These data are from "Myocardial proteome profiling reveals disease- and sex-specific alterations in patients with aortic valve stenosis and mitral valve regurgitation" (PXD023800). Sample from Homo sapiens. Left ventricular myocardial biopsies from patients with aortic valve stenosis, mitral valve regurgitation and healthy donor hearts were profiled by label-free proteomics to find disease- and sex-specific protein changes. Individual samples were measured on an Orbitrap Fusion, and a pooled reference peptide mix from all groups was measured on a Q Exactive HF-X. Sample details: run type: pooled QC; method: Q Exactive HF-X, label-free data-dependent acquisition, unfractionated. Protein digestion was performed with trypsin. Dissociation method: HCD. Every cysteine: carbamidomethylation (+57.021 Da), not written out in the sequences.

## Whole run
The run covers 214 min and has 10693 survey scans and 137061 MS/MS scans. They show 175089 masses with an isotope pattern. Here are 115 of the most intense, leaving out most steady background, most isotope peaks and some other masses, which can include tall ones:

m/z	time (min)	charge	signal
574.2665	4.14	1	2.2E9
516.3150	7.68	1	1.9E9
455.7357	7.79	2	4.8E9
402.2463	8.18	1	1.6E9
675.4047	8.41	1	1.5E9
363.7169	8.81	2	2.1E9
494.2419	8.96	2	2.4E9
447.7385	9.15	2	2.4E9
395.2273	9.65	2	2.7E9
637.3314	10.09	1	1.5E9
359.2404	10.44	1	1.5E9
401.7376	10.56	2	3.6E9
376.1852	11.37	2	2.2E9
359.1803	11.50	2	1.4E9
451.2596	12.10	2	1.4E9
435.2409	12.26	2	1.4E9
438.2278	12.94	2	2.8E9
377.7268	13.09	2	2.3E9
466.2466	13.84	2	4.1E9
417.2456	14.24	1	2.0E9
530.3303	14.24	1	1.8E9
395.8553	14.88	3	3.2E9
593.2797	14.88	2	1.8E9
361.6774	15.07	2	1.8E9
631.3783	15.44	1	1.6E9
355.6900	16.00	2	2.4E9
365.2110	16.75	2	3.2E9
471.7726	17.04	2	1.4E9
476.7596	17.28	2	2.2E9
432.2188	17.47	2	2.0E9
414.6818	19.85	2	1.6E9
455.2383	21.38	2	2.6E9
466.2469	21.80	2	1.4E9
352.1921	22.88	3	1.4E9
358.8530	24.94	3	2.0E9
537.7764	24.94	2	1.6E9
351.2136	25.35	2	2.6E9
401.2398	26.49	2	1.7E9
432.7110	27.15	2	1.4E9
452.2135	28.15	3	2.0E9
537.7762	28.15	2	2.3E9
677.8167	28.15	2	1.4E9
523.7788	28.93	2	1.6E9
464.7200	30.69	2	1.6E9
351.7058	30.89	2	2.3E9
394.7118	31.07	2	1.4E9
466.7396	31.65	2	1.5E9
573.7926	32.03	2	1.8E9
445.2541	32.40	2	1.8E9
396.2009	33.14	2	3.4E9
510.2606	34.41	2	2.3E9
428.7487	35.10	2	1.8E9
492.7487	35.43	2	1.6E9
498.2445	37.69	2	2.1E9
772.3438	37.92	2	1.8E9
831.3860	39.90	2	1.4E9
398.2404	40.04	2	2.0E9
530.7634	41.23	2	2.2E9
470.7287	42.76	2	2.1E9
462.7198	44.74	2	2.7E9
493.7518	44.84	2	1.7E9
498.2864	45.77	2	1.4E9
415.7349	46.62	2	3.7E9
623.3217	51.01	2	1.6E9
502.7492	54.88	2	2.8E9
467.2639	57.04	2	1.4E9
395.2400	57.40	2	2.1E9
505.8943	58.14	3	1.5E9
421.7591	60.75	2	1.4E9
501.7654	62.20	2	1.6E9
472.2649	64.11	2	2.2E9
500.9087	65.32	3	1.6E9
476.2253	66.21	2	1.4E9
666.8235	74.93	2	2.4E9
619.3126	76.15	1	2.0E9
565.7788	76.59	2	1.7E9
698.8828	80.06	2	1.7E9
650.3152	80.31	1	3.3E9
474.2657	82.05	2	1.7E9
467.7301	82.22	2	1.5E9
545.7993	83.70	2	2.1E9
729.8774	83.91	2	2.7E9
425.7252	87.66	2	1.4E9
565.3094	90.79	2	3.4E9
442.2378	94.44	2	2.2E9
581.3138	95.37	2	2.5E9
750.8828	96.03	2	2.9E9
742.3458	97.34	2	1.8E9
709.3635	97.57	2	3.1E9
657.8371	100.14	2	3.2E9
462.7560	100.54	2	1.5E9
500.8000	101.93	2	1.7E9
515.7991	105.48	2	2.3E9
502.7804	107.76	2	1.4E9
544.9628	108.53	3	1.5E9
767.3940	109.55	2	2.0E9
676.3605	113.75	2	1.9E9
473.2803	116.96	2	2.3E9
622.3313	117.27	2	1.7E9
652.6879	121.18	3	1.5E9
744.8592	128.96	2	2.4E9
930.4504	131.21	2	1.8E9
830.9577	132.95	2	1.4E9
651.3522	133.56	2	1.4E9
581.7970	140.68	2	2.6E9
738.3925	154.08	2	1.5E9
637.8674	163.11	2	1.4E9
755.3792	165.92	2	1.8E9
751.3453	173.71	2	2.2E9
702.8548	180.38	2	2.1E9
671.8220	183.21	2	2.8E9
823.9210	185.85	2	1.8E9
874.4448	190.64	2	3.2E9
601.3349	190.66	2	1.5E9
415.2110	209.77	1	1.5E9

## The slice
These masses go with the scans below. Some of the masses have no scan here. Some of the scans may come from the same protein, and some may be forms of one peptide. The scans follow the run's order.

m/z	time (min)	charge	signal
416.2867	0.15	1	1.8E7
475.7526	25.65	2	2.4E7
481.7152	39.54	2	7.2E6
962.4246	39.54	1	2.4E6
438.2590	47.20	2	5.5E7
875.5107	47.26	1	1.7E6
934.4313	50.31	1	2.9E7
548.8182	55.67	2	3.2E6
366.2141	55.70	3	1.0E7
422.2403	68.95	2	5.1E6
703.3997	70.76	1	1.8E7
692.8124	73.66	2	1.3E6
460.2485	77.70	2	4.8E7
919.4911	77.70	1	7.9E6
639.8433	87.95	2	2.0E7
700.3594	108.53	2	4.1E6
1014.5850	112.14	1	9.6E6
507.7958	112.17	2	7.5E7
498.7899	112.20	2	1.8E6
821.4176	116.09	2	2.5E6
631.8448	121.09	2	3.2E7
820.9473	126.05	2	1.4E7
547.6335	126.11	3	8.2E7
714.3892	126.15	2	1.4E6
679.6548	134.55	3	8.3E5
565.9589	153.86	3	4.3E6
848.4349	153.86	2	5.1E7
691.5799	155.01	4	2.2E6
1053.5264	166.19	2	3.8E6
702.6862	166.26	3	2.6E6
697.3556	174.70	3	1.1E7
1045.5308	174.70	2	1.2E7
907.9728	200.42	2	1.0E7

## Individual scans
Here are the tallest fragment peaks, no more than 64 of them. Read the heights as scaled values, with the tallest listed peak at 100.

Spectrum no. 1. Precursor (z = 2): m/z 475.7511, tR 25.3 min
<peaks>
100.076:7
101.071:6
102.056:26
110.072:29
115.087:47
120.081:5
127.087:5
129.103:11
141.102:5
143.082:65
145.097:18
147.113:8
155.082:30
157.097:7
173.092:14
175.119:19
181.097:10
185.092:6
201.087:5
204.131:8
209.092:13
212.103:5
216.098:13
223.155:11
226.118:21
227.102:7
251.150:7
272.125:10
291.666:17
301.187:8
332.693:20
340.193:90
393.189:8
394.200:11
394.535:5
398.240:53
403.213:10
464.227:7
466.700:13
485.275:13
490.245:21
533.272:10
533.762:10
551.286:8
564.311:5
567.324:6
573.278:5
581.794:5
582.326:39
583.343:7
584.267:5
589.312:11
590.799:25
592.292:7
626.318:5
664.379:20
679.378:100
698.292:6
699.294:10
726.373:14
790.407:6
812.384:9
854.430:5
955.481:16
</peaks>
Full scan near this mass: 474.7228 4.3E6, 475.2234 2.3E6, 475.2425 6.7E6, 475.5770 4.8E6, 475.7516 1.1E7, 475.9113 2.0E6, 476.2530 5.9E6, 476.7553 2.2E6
Candidate: AAEPPSPPGK, 99%
Assigned peaks:
102.06  E immonium
115.09  a2
127.09  int PG-CO
129.10  y1-H2O
143.08  b2
147.11  y1
155.08  int PG
157.10  int PS-CO
185.09  int PS
201.09  int AE
204.13  y2
209.09  int EP-H2O
227.10  int EP
272.13  b3
291.67  y6^2+
301.19  y3
340.19  y7^2+
398.24  y4
485.28  y5
533.27  int PPSPPG
564.31  y6-H2O
582.33  y6
679.38  y7
790.41  y8-H2O
Another precursor seems to contribute: ATAPQTQHVSPMR, 3+, precursor 475.24. Ions: b2 173.09, y1 175.12, y3 403.21, y4 490.25, y5 589.31, y6 726.37, y7 854.43, y8 955.48

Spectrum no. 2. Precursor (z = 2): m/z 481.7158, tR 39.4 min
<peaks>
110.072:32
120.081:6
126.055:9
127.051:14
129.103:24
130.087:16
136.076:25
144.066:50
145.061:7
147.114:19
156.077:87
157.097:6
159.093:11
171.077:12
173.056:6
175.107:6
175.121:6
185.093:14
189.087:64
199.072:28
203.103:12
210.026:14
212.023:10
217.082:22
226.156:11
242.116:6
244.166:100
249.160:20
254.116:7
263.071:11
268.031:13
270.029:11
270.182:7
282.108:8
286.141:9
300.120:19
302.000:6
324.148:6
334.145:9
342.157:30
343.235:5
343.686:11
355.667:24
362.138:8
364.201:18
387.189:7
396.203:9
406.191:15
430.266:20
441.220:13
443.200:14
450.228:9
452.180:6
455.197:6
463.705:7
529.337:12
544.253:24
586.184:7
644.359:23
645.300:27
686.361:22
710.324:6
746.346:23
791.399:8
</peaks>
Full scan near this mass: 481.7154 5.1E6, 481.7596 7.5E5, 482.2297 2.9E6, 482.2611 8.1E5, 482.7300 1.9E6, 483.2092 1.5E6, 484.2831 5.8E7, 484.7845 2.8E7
Candidate: DTTTTTWH, 99%
Assigned peaks:
110.07  H immonium
156.08  y1
159.09  W immonium
189.09  a2
199.07  b2-H2O
217.08  b2
300.12  b3-H2O
324.15  y2-H2O
342.16  y2
443.20  y3
544.25  y4
645.30  y5
746.35  y6

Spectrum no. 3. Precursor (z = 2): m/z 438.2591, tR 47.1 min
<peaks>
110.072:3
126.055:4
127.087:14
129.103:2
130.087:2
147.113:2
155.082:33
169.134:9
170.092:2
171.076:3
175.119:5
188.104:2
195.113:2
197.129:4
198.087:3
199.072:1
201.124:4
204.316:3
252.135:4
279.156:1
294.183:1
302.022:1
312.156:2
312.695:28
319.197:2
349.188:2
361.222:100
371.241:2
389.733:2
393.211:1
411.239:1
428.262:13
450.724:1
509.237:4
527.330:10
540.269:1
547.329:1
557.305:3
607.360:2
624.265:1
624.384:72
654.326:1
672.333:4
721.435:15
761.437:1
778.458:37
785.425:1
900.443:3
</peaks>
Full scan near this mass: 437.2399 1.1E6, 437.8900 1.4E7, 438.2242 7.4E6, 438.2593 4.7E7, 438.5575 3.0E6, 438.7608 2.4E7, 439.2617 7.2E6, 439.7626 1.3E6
Candidate: PGPPVGPVR, 99%
Assigned peaks:
127.09  a2
155.08  b2
169.13  int PV-CO
175.12  y1
195.11  int PP
197.13  int PV
252.14  b3
294.18  int PPV
312.70  y6^2+
349.19  b4
361.22  y7^2+
371.24  y3
389.73  y8^2+
411.24  y4-NH3
428.26  y4
527.33  y5
547.33  int PPVGPV
607.36  y6-NH3
624.38  y6
721.44  y7
761.44  y8-NH3
778.46  y8

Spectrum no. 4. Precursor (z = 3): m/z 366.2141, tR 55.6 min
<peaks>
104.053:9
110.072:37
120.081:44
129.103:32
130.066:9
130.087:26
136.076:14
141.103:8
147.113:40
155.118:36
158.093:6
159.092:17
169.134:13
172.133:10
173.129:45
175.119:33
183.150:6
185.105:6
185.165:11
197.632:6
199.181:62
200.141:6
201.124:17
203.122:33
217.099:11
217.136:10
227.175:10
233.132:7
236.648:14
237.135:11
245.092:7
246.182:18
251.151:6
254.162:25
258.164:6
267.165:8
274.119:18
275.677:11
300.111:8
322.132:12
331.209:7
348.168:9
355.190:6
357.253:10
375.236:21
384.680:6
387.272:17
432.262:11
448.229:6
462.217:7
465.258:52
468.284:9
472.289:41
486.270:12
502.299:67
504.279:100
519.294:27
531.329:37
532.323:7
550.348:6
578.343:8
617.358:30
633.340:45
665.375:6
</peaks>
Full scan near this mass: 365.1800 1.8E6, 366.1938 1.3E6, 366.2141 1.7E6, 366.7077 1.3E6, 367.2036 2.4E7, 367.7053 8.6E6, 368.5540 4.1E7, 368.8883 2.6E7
Candidate: PRPNISWVK, 99%
Assigned peaks:
129.10  y1-H2O
130.09  y1-NH3
147.11  y1
159.09  W immonium
233.13  b4^2+
237.14  b2-NH3
246.18  y2
254.16  b2
432.26  y3
448.23  b4-NH3
465.26  b4
486.27  int ISWV
519.29  y4
550.35  a5
578.34  b5
665.38  b6

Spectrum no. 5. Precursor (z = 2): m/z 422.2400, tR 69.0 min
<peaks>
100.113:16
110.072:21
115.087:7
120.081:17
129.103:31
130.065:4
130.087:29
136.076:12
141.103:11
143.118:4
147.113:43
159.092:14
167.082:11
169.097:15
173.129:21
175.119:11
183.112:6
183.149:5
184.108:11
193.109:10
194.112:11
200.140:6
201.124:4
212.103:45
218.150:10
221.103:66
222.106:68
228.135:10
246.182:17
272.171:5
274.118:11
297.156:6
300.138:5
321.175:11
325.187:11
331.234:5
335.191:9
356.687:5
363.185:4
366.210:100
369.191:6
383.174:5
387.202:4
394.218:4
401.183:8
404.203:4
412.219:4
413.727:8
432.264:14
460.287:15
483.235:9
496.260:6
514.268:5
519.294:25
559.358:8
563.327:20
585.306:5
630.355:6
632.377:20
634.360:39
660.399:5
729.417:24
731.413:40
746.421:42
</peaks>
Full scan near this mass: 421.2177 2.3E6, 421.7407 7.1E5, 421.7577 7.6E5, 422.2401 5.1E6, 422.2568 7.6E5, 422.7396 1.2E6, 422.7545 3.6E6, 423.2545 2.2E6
Against scan 4, this peptide measures about 253.16 Da lighter. Recurring here: that scan's y1, y2, y3 and y4. Shifted by that mass: scan 4's b4 to 212.10 (b2 here), b5 to 325.19 (b3 here), b6 to 412.22 (b4 here).
Candidate: PNISWVK, 99%
Assigned peaks:
129.10  y1-H2O
130.09  y1-NH3
147.11  y1
159.09  W immonium
184.11  a2
212.10  b2
246.18  y2
325.19  b3
369.19  int ISW-H2O
387.20  int ISW
412.22  b4
413.73  parent-NH3^2+
432.26  y3
519.29  y4
632.38  y5
746.42  y6

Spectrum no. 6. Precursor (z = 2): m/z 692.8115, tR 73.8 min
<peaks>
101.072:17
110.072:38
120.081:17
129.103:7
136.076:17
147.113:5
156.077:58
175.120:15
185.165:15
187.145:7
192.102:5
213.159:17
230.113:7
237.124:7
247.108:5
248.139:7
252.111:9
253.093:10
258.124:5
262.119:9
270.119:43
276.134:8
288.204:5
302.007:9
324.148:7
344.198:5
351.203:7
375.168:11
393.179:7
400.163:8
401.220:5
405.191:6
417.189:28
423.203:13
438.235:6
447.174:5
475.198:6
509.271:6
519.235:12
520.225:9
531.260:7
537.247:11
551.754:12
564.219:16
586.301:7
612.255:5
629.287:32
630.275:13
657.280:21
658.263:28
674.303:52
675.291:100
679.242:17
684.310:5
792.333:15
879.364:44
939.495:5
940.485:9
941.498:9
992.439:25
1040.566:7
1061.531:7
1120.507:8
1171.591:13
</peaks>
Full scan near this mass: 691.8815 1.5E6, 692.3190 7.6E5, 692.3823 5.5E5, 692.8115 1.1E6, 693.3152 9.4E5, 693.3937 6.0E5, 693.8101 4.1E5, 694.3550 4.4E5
Candidate: YTQLSIDNCDR, 99%
Assigned peaks:
101.07  Q immonium
136.08  Y immonium
175.12  y1
237.12  a2
247.11  b2-H2O
375.17  b3-H2O
393.18  b3
551.75  y9-H2O^2+
564.22  y4
679.24  y5
684.31  parent-NH3^2+
792.33  y6
879.36  y7
992.44  y8
1120.51  y9

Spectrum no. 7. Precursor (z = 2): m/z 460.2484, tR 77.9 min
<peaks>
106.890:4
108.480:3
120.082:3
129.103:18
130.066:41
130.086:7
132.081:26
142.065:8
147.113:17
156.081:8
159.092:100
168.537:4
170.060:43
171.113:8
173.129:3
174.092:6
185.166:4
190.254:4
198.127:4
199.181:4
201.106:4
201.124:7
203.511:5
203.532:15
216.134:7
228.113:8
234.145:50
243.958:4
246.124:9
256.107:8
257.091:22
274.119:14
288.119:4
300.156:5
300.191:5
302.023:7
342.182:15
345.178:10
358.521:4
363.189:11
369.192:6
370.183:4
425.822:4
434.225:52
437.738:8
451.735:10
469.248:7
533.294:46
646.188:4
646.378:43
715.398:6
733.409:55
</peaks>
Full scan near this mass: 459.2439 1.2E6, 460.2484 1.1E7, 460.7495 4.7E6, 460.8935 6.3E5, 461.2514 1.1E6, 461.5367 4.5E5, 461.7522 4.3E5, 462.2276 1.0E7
Candidate: WSIVAESK, 99%
Assigned peaks:
129.10  y1-H2O
130.09  y1-NH3
147.11  y1
159.09  W immonium
171.11  int VA
173.13  int SI-CO
201.12  int SI
216.13  y2-H2O
234.15  y2
246.12  a2
256.11  b2-H2O
274.12  b2
288.12  int AES
300.16  int VAE
300.19  int SIV
345.18  y3-H2O
363.19  y3
369.19  b3-H2O
434.23  y4
451.74  parent-NH3^2+
533.29  y5
646.38  y6
715.40  y7-H2O
733.41  y7

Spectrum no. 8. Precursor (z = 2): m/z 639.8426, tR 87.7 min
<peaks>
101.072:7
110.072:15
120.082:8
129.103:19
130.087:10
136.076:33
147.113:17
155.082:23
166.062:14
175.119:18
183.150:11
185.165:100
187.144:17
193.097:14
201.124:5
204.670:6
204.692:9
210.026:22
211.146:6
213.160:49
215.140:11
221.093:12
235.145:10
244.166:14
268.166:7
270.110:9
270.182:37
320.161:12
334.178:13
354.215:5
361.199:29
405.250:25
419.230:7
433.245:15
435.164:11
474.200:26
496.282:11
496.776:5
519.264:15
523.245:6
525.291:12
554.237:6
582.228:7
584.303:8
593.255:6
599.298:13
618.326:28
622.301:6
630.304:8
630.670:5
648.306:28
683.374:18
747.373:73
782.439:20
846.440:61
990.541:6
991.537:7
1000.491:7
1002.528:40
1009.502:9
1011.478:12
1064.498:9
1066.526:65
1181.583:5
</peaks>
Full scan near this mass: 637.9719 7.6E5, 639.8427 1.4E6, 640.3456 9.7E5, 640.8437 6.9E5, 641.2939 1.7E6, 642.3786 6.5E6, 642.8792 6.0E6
Candidate: VLGYVVEM(ox)QPK, 99%
Assigned peaks:
101.07  Q immonium
129.10  y1-H2O
130.09  y1-NH3
136.08  Y immonium
147.11  y1
185.17  a2
193.10  int GY-CO
213.16  b2
221.09  int GY
244.17  y2
270.18  b3
320.16  int GYV
334.18  int LGY
354.22  y3-H2O
405.25  a4
419.23  int GYVV
433.25  b4
519.26  y4
584.30  y5-CH4SO
648.31  y5
683.37  y6-CH4SO
747.37  y6
782.44  y7-CH4SO
846.44  y7
1002.53  y9-CH4SO
1009.50  y8
1066.53  y9

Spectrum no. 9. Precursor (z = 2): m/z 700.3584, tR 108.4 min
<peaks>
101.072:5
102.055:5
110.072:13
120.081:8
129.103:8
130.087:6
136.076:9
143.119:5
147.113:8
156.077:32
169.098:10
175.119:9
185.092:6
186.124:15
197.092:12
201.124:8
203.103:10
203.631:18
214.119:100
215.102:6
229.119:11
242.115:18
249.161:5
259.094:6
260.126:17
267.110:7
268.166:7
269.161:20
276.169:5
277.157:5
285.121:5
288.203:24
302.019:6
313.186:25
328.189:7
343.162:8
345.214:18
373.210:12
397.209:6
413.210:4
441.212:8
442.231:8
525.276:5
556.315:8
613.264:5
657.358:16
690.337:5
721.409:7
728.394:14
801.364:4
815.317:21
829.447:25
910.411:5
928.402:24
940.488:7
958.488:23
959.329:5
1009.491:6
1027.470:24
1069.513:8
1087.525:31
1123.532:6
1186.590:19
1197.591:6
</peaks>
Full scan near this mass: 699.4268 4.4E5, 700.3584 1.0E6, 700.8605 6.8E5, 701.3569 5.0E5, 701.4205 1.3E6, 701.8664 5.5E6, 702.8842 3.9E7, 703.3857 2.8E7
Candidate: VNVEETATSTVLH, 99%
Assigned peaks:
102.06  E immonium
110.07  H immonium
156.08  y1
186.12  a2
197.09  b2-NH3
201.12  int TV
214.12  b2
229.12  int VE
242.12  int ATS-H2O
259.09  int EE
260.13  int ATS
269.16  y2
313.19  b3
343.16  int NVE
442.23  b4
556.32  y5
657.36  y6
728.39  y7
829.45  y8
958.49  y9
1069.51  y10-H2O
1087.53  y10
1186.59  y11

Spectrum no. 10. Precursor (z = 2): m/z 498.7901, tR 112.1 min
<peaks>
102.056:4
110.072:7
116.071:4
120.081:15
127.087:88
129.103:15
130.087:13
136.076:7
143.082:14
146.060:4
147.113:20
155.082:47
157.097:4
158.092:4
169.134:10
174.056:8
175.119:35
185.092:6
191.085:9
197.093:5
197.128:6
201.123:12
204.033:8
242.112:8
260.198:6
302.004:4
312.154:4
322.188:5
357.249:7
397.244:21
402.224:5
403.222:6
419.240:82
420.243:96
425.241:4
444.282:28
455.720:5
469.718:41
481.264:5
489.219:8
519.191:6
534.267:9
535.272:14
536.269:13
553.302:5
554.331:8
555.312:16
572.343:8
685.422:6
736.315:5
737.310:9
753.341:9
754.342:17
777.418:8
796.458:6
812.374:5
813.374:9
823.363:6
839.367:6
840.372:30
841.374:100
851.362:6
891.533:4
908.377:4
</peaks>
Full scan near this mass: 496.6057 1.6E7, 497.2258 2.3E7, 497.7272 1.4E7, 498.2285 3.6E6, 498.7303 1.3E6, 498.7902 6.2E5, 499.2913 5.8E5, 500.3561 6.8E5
Candidate: D(-h2o)LTIQPSLK, 20%; DLT(-h2o)IQPSLK, 15%
Assigned peaks (best match):
129.10  y1-H2O
130.09  y1-NH3
147.11  y1
260.20  y2
312.15  b3
397.24  a4
425.24  b4
444.28  y4
536.27  b5-NH3
553.30  b5
554.33  y5-H2O
555.31  y5-NH3
572.34  y5
685.42  y6

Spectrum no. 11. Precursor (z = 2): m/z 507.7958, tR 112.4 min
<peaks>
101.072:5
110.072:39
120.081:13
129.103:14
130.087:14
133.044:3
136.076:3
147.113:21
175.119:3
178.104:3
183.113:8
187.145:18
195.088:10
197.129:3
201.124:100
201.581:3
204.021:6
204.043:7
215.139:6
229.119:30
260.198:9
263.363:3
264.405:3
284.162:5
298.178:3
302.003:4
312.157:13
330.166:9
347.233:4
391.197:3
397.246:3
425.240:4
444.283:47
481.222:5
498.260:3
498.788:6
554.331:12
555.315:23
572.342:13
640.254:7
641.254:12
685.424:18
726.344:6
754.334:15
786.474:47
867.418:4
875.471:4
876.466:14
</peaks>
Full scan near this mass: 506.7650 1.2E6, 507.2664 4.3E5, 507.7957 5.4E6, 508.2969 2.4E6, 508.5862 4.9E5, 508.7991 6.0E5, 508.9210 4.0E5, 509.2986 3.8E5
Candidate: DLTIQPSLK, 99%
Assigned peaks:
101.07  Q immonium
129.10  y1-H2O
130.09  y1-NH3
147.11  y1
187.15  int LT-CO
197.13  int LT-H2O
201.12  a2
215.14  int LT
229.12  b2
260.20  y2
298.18  int PSL
312.16  b3-H2O
330.17  b3
347.23  y3
425.24  b4-H2O
444.28  y4
498.79  parent-H2O^2+
554.33  y5-H2O
555.32  y5-NH3
572.34  y5
685.42  y6
786.47  y7

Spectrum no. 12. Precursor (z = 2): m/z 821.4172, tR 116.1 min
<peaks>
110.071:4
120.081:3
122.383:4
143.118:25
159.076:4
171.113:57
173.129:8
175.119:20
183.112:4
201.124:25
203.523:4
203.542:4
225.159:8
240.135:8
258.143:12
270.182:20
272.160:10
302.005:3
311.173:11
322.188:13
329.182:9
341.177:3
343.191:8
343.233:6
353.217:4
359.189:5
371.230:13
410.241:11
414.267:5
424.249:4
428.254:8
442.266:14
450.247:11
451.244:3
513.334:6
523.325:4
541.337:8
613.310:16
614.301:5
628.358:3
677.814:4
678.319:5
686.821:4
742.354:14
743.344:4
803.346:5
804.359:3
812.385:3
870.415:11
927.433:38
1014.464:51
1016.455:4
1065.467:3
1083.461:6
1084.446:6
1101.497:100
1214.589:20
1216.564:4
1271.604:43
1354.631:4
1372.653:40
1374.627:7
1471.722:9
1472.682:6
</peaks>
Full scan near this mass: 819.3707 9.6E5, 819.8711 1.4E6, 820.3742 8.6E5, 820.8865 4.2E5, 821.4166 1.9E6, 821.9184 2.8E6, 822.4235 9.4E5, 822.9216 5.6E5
Candidate: AVVTGLSSGQEYQFR, 99%
Assigned peaks:
120.08  F immonium
143.12  a2
159.08  int TG
171.11  b2
173.13  int VT-CO
175.12  y1
183.11  int VT-H2O
201.12  int VT
240.14  int VTG-H2O
258.14  int VTG
270.18  b3
272.16  int TGL
322.19  y2
343.23  a4
353.22  b4-H2O
371.23  b4
410.24  b5-H2O
428.25  b5
450.25  y3
523.33  b6-H2O
541.34  b6
613.31  y4
678.32  y12-NH3^2+
742.35  y5
870.42  y6
927.43  y7
1014.46  y8
1101.50  y9
1214.59  y10
1271.60  y11
1354.63  y12-H2O
1372.65  y12
1471.72  y13

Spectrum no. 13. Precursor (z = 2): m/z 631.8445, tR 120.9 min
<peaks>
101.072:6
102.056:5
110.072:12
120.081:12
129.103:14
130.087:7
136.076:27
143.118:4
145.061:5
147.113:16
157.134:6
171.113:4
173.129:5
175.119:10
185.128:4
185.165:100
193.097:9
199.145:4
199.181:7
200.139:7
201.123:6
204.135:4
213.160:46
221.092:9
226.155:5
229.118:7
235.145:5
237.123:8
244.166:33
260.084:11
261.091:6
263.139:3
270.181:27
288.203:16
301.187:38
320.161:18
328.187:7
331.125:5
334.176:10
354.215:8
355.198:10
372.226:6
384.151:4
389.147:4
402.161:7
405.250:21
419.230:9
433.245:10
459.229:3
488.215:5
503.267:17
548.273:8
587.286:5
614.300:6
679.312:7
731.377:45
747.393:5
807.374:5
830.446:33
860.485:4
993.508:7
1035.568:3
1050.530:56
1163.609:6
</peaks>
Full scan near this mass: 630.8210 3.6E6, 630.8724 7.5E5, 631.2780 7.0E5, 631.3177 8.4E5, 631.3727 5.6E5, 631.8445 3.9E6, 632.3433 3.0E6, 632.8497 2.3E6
Against scan 8, the neutral mass is about 16.00 Da lighter. The peaks in common include that scan's b2, b3, b4, y1 and y2. Moved by the same mass: that scan's y4 to 503.27, y6 to 731.38, y7 to 830.45, y8 to 993.51, y9 to 1050.53.
Candidate: VLGYVVEMQPK, 99%
Assigned peaks:
101.07  Q immonium
102.06  E immonium
129.10  y1-H2O
130.09  y1-NH3
136.08  Y immonium
143.12  int LG-CO
147.11  y1
171.11  int LG
185.17  a2
193.10  int GY-CO
199.15  int VV
201.12  int VE-CO
213.16  b2
221.09  int GY
226.16  y2-H2O
229.12  int VE
235.15  int YV-CO
244.17  y2
261.09  int EM
263.14  int YV
270.18  b3
320.16  int GYV
328.19  int VVE
334.18  int LGY
354.22  y3-H2O
355.20  y3-NH3
372.23  y3
389.15  int EMQ
405.25  a4
419.23  int GYVV
433.25  b4
459.23  int VVEM
488.22  int VEMQ
503.27  y4
614.30  y5-H2O
731.38  y6
830.45  y7
993.51  y8
1050.53  y9
1163.61  y10

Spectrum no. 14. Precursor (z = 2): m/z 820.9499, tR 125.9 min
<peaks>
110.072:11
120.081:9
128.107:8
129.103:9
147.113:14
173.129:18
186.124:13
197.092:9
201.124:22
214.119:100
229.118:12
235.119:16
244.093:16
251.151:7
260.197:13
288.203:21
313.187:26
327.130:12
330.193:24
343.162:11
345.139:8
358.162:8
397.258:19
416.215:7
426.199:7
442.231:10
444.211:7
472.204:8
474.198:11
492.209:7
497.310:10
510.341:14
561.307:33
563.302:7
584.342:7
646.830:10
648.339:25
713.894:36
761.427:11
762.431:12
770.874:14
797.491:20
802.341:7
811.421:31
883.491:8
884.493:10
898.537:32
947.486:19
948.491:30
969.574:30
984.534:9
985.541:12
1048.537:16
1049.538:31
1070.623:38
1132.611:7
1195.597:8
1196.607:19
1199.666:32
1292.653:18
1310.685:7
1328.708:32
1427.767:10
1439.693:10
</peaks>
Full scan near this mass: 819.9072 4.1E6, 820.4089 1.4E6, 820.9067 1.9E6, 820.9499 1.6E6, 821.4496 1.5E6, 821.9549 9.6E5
Against scan 9, this peptide measures about 241.18 Da heavier. Shared peaks include that scan's b2, b3 and b4. Moved by the same mass: scan 9's y1 to 397.26 (y3 here), y2 to 510.34 (y4 here), y5 to 797.49 (y7 here), y6 to 898.54 (y8 here), y7 to 969.57 (y9 here).
Candidate: VNVEETATSTVLHIK, 99%
Assigned peaks:
110.07  H immonium
129.10  y1-H2O
147.11  y1
186.12  a2
197.09  b2-NH3
214.12  b2
260.20  y2
313.19  b3
343.16  int NVE
358.16  int VEE
397.26  y3
442.23  b4
472.20  int NVEE
510.34  y4
797.49  y7
898.54  y8
969.57  y9
1070.62  y10
1199.67  y11
1328.71  y12
1427.77  y13

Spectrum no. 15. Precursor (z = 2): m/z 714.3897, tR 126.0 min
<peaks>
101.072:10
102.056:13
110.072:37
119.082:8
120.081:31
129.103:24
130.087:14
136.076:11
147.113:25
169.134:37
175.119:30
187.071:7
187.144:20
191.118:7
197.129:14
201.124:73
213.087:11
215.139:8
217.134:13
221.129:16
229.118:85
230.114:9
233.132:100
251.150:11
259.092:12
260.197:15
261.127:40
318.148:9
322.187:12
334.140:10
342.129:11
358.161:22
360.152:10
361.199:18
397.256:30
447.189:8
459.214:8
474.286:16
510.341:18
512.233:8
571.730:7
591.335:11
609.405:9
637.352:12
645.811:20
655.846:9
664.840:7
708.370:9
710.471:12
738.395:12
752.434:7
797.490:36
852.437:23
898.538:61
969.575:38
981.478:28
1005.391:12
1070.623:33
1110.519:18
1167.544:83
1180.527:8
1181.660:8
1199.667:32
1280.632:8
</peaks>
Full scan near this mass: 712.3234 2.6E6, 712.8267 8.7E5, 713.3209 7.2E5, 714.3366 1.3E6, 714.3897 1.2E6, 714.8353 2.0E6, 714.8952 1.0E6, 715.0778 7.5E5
Relative to scan 14, the neutral mass is about 213.12 Da lighter. Recurring here: scan 14's y2, y3, y4, y7, y8, y9, y10 and y11.
Candidate: VEETATSTVLHIK, 99%
Assigned peaks:
102.06  E immonium
110.07  H immonium
129.10  y1-H2O
130.09  y1-NH3
147.11  y1
201.12  a2
229.12  b2
251.15  int LH
259.09  int EE
260.20  y2
358.16  b3
397.26  y3
459.21  b4
510.34  y4
512.23  b5-H2O
591.34  y11-H2O^2+
609.41  y5
655.85  y12-H2O^2+
797.49  y7
898.54  y8
969.58  y9
1070.62  y10
1181.66  y11-H2O
1199.67  y11

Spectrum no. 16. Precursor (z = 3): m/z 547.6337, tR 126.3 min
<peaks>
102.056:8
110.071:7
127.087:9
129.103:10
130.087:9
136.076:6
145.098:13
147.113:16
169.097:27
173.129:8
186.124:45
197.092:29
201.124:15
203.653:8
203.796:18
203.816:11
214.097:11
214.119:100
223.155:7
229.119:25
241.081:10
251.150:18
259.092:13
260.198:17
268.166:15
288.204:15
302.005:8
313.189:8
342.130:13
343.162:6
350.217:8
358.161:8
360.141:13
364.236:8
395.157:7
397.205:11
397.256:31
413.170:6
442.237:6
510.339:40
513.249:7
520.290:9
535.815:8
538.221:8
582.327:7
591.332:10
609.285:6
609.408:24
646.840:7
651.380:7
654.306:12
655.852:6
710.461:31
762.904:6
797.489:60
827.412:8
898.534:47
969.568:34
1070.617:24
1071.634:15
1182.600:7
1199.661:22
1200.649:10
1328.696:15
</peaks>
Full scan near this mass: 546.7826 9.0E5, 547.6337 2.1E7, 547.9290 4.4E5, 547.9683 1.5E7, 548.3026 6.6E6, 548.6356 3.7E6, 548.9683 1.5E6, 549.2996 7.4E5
The same neutral mass as scan 14, in a different charge state and at about the same time. Recurring here: that scan's y3, y4, y7, y8, y9, y10, y11 and y12.
Candidate: VNVEETATSTVLHIK, 99%
Assigned peaks:
102.06  E immonium
110.07  H immonium
129.10  y1-H2O
130.09  y1-NH3
147.11  y1
173.13  int TV-CO
186.12  a2
197.09  b2-NH3
201.12  int TV
214.12  b2
223.16  int LH-CO
229.12  int VE
241.08  int EE-H2O
251.15  int LH
259.09  int EE
260.20  y2
313.19  b3
342.13  int EET-H2O
343.16  int NVE
350.22  int VLH
358.16  int VEE
360.14  int EET
364.24  int LHI
397.26  y3
442.24  b4
510.34  y4
535.82  y10^2+
591.33  y11-H2O^2+
609.41  y5
654.31  b6-H2O
655.85  y12-H2O^2+
710.46  y6
762.90  y14-NH3^2+
797.49  y7
898.53  y8
969.57  y9
1070.62  y10
1199.66  y11
1328.70  y12

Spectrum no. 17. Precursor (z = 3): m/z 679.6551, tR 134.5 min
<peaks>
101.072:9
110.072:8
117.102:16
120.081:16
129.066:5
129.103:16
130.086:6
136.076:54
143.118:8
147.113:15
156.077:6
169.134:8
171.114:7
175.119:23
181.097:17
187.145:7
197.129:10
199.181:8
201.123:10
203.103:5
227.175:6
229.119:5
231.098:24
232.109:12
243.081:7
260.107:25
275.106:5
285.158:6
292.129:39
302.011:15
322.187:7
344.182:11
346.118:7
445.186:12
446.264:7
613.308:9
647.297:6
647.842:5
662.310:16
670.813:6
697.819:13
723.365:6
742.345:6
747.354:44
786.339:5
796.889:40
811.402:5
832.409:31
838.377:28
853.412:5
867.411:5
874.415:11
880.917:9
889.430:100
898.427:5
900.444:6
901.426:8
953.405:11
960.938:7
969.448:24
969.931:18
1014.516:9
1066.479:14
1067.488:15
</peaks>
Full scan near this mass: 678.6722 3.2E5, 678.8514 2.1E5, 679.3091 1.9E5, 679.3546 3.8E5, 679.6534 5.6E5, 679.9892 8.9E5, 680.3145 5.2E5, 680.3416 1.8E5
Compared with scan 12, the neutral mass is about 395.12 Da heavier. Shared peaks include scan 12's y1, y2 and y4.
Candidate: VCNAVVTGLSSGQEYQFR with a sodium ion in place of a proton (+21.982 Da) (unlocalised), 90%
Assigned peaks:
101.07  Q immonium
120.08  F immonium
136.08  Y immonium
143.12  int AV-CO
171.11  int AV
175.12  y1
201.12  int VT
232.11  a2
260.11  b2
285.16  int NAV
292.13  int YQ
322.19  y2
346.12  int CNA
445.19  b4
613.31  y4
647.30  y11^2+
697.82  y12^2+
747.35  y13^2+
796.89  y14^2+
832.41  y15^2+
880.92  y16-NH3^2+
889.43  y16^2+
960.94  y17-NH3^2+
969.45  y17^2+

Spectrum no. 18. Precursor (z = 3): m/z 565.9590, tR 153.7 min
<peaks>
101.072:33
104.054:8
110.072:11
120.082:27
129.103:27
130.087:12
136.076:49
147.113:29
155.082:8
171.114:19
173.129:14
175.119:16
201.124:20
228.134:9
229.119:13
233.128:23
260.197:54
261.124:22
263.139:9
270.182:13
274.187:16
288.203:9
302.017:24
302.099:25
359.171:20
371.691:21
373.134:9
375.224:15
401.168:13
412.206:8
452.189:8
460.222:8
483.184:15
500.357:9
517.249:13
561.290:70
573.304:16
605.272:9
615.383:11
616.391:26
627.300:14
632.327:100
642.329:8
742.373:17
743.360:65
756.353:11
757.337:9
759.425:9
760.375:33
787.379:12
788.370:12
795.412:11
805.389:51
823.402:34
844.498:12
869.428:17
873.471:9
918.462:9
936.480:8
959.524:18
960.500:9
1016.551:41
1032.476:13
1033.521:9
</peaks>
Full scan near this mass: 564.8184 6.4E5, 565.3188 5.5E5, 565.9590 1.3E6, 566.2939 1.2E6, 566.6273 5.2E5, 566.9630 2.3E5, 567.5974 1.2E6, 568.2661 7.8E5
Candidate: LPFNTYSIQAGEDLK, 99%
Assigned peaks:
101.07  Q immonium
120.08  F immonium
129.10  y1-H2O
130.09  y1-NH3
136.08  Y immonium
147.11  y1
173.13  int SI-CO
201.12  int SI
229.12  int DL
260.20  y2
302.10  int GED
359.17  int PFN
371.69  y7-H2O^2+
373.13  int AGED
375.22  y3
460.22  int PFNT
561.29  y5
573.30  b5
632.33  y6
742.37  y7-H2O
743.36  y13^2+
760.38  y7
805.39  b7-H2O
823.40  b7
873.47  y8
918.46  b8-H2O
936.48  b8
960.50  y9

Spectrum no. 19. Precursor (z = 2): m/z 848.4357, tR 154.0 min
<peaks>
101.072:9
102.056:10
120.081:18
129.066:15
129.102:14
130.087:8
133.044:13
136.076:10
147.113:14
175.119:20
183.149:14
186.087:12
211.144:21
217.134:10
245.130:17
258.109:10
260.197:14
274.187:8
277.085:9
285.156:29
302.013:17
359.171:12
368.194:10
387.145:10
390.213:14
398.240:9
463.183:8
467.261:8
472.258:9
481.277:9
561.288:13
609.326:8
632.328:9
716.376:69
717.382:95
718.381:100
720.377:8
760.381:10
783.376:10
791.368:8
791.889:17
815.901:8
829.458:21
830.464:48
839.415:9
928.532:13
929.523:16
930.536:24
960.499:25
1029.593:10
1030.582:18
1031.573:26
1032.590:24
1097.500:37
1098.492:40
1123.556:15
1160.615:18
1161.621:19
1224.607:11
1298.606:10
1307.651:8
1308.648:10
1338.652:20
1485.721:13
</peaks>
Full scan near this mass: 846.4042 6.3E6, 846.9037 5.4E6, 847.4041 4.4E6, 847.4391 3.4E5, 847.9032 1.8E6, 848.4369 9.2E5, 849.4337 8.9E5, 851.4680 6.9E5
Same neutral mass as scan 18, in a different charge state and at about the same time. Recurring here: scan 18's y1, y2, y5, y6, y7 and y9.
Candidate: LPFNTYSIQAGEDLK, 99%
Assigned peaks:
101.07  Q immonium
102.06  E immonium
120.08  F immonium
129.10  y1-H2O
130.09  y1-NH3
136.08  Y immonium
147.11  y1
183.15  a2
211.14  b2
258.11  int AGE
260.20  y2
359.17  int PFN
472.26  b4
561.29  y5
632.33  y6
760.38  y7
783.38  y14-NH3^2+
791.89  y14^2+
960.50  y9
1123.56  y10
1224.61  y11
1338.65  y12
1485.72  y13

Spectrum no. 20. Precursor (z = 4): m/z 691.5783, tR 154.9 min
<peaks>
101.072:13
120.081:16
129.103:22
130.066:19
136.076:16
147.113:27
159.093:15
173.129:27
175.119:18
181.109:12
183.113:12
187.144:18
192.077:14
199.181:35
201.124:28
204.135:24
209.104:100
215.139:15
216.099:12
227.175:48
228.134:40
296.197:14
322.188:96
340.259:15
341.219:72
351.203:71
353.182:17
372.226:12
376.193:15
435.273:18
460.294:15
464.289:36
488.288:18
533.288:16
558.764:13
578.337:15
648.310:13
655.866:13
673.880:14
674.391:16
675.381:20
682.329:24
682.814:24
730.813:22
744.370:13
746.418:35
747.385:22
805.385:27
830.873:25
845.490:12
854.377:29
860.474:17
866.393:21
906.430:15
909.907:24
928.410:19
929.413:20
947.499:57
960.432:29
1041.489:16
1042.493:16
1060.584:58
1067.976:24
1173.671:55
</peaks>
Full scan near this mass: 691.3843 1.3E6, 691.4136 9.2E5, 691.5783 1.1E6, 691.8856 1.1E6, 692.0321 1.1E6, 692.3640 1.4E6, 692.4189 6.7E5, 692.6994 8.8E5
Candidate: VTLTDVSQTSASLMW(diox)EKPEHDGGSR, 30%; VTLTDVSQTSASLM(diox)WEKPEHDGGSR, 5%
Assigned peaks (best match):
101.07  Q immonium
159.09  W immonium
173.13  a2
175.12  y1
183.11  b2-H2O
201.12  b2
296.20  b3-H2O
376.19  y4
730.81  y12^2+
830.87  y14^2+
854.38  y8
866.39  y15^2+
909.91  y16^2+
960.43  y17^2+
1067.98  y19^2+

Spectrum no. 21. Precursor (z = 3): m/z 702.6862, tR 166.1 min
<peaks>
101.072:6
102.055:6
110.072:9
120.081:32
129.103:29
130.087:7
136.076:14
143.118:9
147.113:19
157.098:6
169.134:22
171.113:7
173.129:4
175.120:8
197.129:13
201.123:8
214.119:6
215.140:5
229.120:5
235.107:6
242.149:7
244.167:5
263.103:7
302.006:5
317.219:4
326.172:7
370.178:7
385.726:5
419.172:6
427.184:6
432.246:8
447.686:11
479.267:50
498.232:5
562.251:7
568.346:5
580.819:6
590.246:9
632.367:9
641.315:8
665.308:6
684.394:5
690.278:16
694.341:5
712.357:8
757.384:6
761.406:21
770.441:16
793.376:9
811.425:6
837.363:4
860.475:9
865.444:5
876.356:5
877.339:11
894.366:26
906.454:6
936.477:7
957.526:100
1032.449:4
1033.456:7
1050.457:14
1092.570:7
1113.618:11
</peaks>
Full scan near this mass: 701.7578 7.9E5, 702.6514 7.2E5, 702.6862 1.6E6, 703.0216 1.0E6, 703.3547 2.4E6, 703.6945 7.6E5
Candidate: VM(ox)AENEFGVGVPVETVDAVK, 98%
Assigned peaks:
102.06  E immonium
120.08  F immonium
129.10  y1-H2O
130.09  y1-NH3
143.12  int AV-CO
147.11  y1
157.10  int GV
169.13  int VP-CO
171.11  int AV
173.13  int TV-CO
197.13  int VP
201.12  int TV
214.12  int GVG
229.12  int VE
317.22  y3
326.17  int PVE
432.25  y4
479.27  y9^2+
632.37  y6
641.32  int PVETVD
690.28  b6
761.41  y7
860.48  y8
876.36  b8-H2O
877.34  b8-NH3
894.37  b8
957.53  y9
1032.45  b10-H2O
1050.46  b10
1113.62  y11

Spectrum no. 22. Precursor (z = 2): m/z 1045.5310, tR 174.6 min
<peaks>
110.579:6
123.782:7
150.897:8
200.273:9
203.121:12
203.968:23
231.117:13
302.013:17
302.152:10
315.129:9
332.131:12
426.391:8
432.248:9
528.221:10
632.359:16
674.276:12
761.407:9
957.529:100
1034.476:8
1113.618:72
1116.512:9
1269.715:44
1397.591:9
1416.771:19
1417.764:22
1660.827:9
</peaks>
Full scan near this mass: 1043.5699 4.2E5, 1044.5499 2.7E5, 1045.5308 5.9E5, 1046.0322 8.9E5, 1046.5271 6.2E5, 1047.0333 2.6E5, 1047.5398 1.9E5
Relative to scan 21, the neutral mass is about 15.99 Da lighter. Shared peaks include that scan's y4, y6, y7, y9 and y11. Moved by the same mass: scan 21's b6 to 674.28, b10 to 1034.48.
Candidate: VMAENEFGVGVPVETVDAVK, 99%
Assigned peaks:
203.12  a2
231.12  b2
302.15  b3
315.13  int AEN
332.13  int MAE
432.25  y4
528.22  b5-NH3
632.36  y6
674.28  b6
761.41  y7
957.53  y9
1034.48  b10
1113.62  y11
1116.51  b11-NH3
1269.72  y13
1416.77  y14
1417.76  y14 isotope

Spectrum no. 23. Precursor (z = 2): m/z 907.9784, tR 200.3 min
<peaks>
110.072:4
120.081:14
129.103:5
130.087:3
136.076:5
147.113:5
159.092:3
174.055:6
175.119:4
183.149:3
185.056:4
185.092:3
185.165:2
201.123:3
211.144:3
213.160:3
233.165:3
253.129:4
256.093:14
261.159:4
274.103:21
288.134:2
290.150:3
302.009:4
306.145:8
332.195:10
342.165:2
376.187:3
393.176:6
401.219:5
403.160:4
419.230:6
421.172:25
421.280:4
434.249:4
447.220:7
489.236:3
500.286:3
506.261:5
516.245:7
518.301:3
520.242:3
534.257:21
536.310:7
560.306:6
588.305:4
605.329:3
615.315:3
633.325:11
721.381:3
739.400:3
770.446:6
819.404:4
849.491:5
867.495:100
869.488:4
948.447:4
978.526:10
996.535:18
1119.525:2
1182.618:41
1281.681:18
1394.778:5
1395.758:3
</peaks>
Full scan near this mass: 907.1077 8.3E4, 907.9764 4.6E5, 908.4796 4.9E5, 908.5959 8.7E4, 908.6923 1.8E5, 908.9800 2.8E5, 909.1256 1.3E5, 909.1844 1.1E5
Candidate: DSAFLVWEPPIIDGGAK, 90%
Assigned peaks:
120.08  F immonium
129.10  y1-H2O
130.09  y1-NH3
147.11  y1
159.09  W immonium
183.15  int PI-CO
185.06  b2-H2O
185.17  int LV-CO
201.12  y2-NH3
211.14  int PI
213.16  int LV
233.17  int FL-CO
256.09  b3-H2O
261.16  int FL
274.10  b3
288.13  int SAF-H2O
306.15  int SAF
332.20  y4
393.18  a4
403.16  b4-H2O
419.23  int SAFL
421.17  b4
421.28  int PPII
434.25  y9^2+
447.22  y5
506.26  a5
516.25  b5-H2O
534.26  b5
536.31  int PPIID
560.31  y6
605.33  a6
615.32  b6-H2O
633.33  b6
770.45  y8
819.40  b7
849.49  y9-H2O
867.50  y9
948.45  b8
978.53  y10-H2O
996.54  y10
1182.62  y11
1281.68  y12
1394.78  y13

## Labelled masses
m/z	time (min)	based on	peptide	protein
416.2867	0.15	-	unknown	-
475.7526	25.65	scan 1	AAEPPSPPGK	TTN
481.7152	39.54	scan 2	DTTTTTWH	TTN
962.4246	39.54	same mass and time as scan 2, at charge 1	DTTTTTWH	TTN
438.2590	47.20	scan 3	PGPPVGPVR	TTN
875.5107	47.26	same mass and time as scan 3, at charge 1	PGPPVGPVR	TTN
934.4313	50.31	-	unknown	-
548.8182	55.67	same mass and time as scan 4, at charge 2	PRPNISWVK	TTN
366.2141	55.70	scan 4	PRPNISWVK	TTN
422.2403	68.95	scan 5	PNISWVK	TTN
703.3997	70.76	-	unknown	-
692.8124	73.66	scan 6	YTQLSIDNCDR	TTN
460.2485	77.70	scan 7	WSIVAESK	TTN
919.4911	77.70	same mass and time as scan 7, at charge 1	WSIVAESK	TTN
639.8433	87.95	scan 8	VLGYVVEM(ox)QPK	TTN
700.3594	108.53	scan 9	VNVEETATSTVLH	TTN
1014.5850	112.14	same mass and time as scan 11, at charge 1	DLTIQPSLK	TTN
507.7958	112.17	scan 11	DLTIQPSLK	TTN
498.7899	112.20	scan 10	D(-h2o)LTIQPSLK (only a guess)	TTN, if the peptide is right
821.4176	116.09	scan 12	AVVTGLSSGQEYQFR	TTN
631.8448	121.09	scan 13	VLGYVVEMQPK	TTN
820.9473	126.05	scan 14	VNVEETATSTVLHIK	TTN
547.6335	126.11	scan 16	VNVEETATSTVLHIK	TTN
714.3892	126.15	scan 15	VEETATSTVLHIK	TTN
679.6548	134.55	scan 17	VCNAVVTGLSSGQEYQFR, carrying a sodium ion in place of a proton (+21.982 Da) at an undetermined site	TTN
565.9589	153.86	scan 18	LPFNTYSIQAGEDLK	TTN
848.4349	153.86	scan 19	LPFNTYSIQAGEDLK	TTN
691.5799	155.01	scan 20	VTLTDVSQTSASLMW(diox)EKPEHDGGSR (only a guess)	TTN, if the peptide is right
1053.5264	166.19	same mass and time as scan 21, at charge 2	VM(ox)AENEFGVGVPVETVDAVK	TTN
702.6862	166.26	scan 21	VM(ox)AENEFGVGVPVETVDAVK	TTN
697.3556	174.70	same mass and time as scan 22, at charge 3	VMAENEFGVGVPVETVDAVK	TTN
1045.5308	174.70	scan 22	VMAENEFGVGVPVETVDAVK	TTN
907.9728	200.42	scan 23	DSAFLVWEPPIIDGGAK	TTN

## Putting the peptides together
- Scans 1, 2, 3, 4, 5, 6, 7, 8, 9, 11, 12, 13, 14, 15, 16, 17, 18, 19, 21, 22 and 23: 17 peptides of Titin (TTN, Q8WZ42). These scans cover residues 25004-25014, 25057-25073, 25116-25145, 25171-25181, 25186-25211, 25234-25257, 25266-25274, 25285-25299, 25332-25340 and 25373-25380 of its 34350 residues. Scans 10 and 20 may belong here too.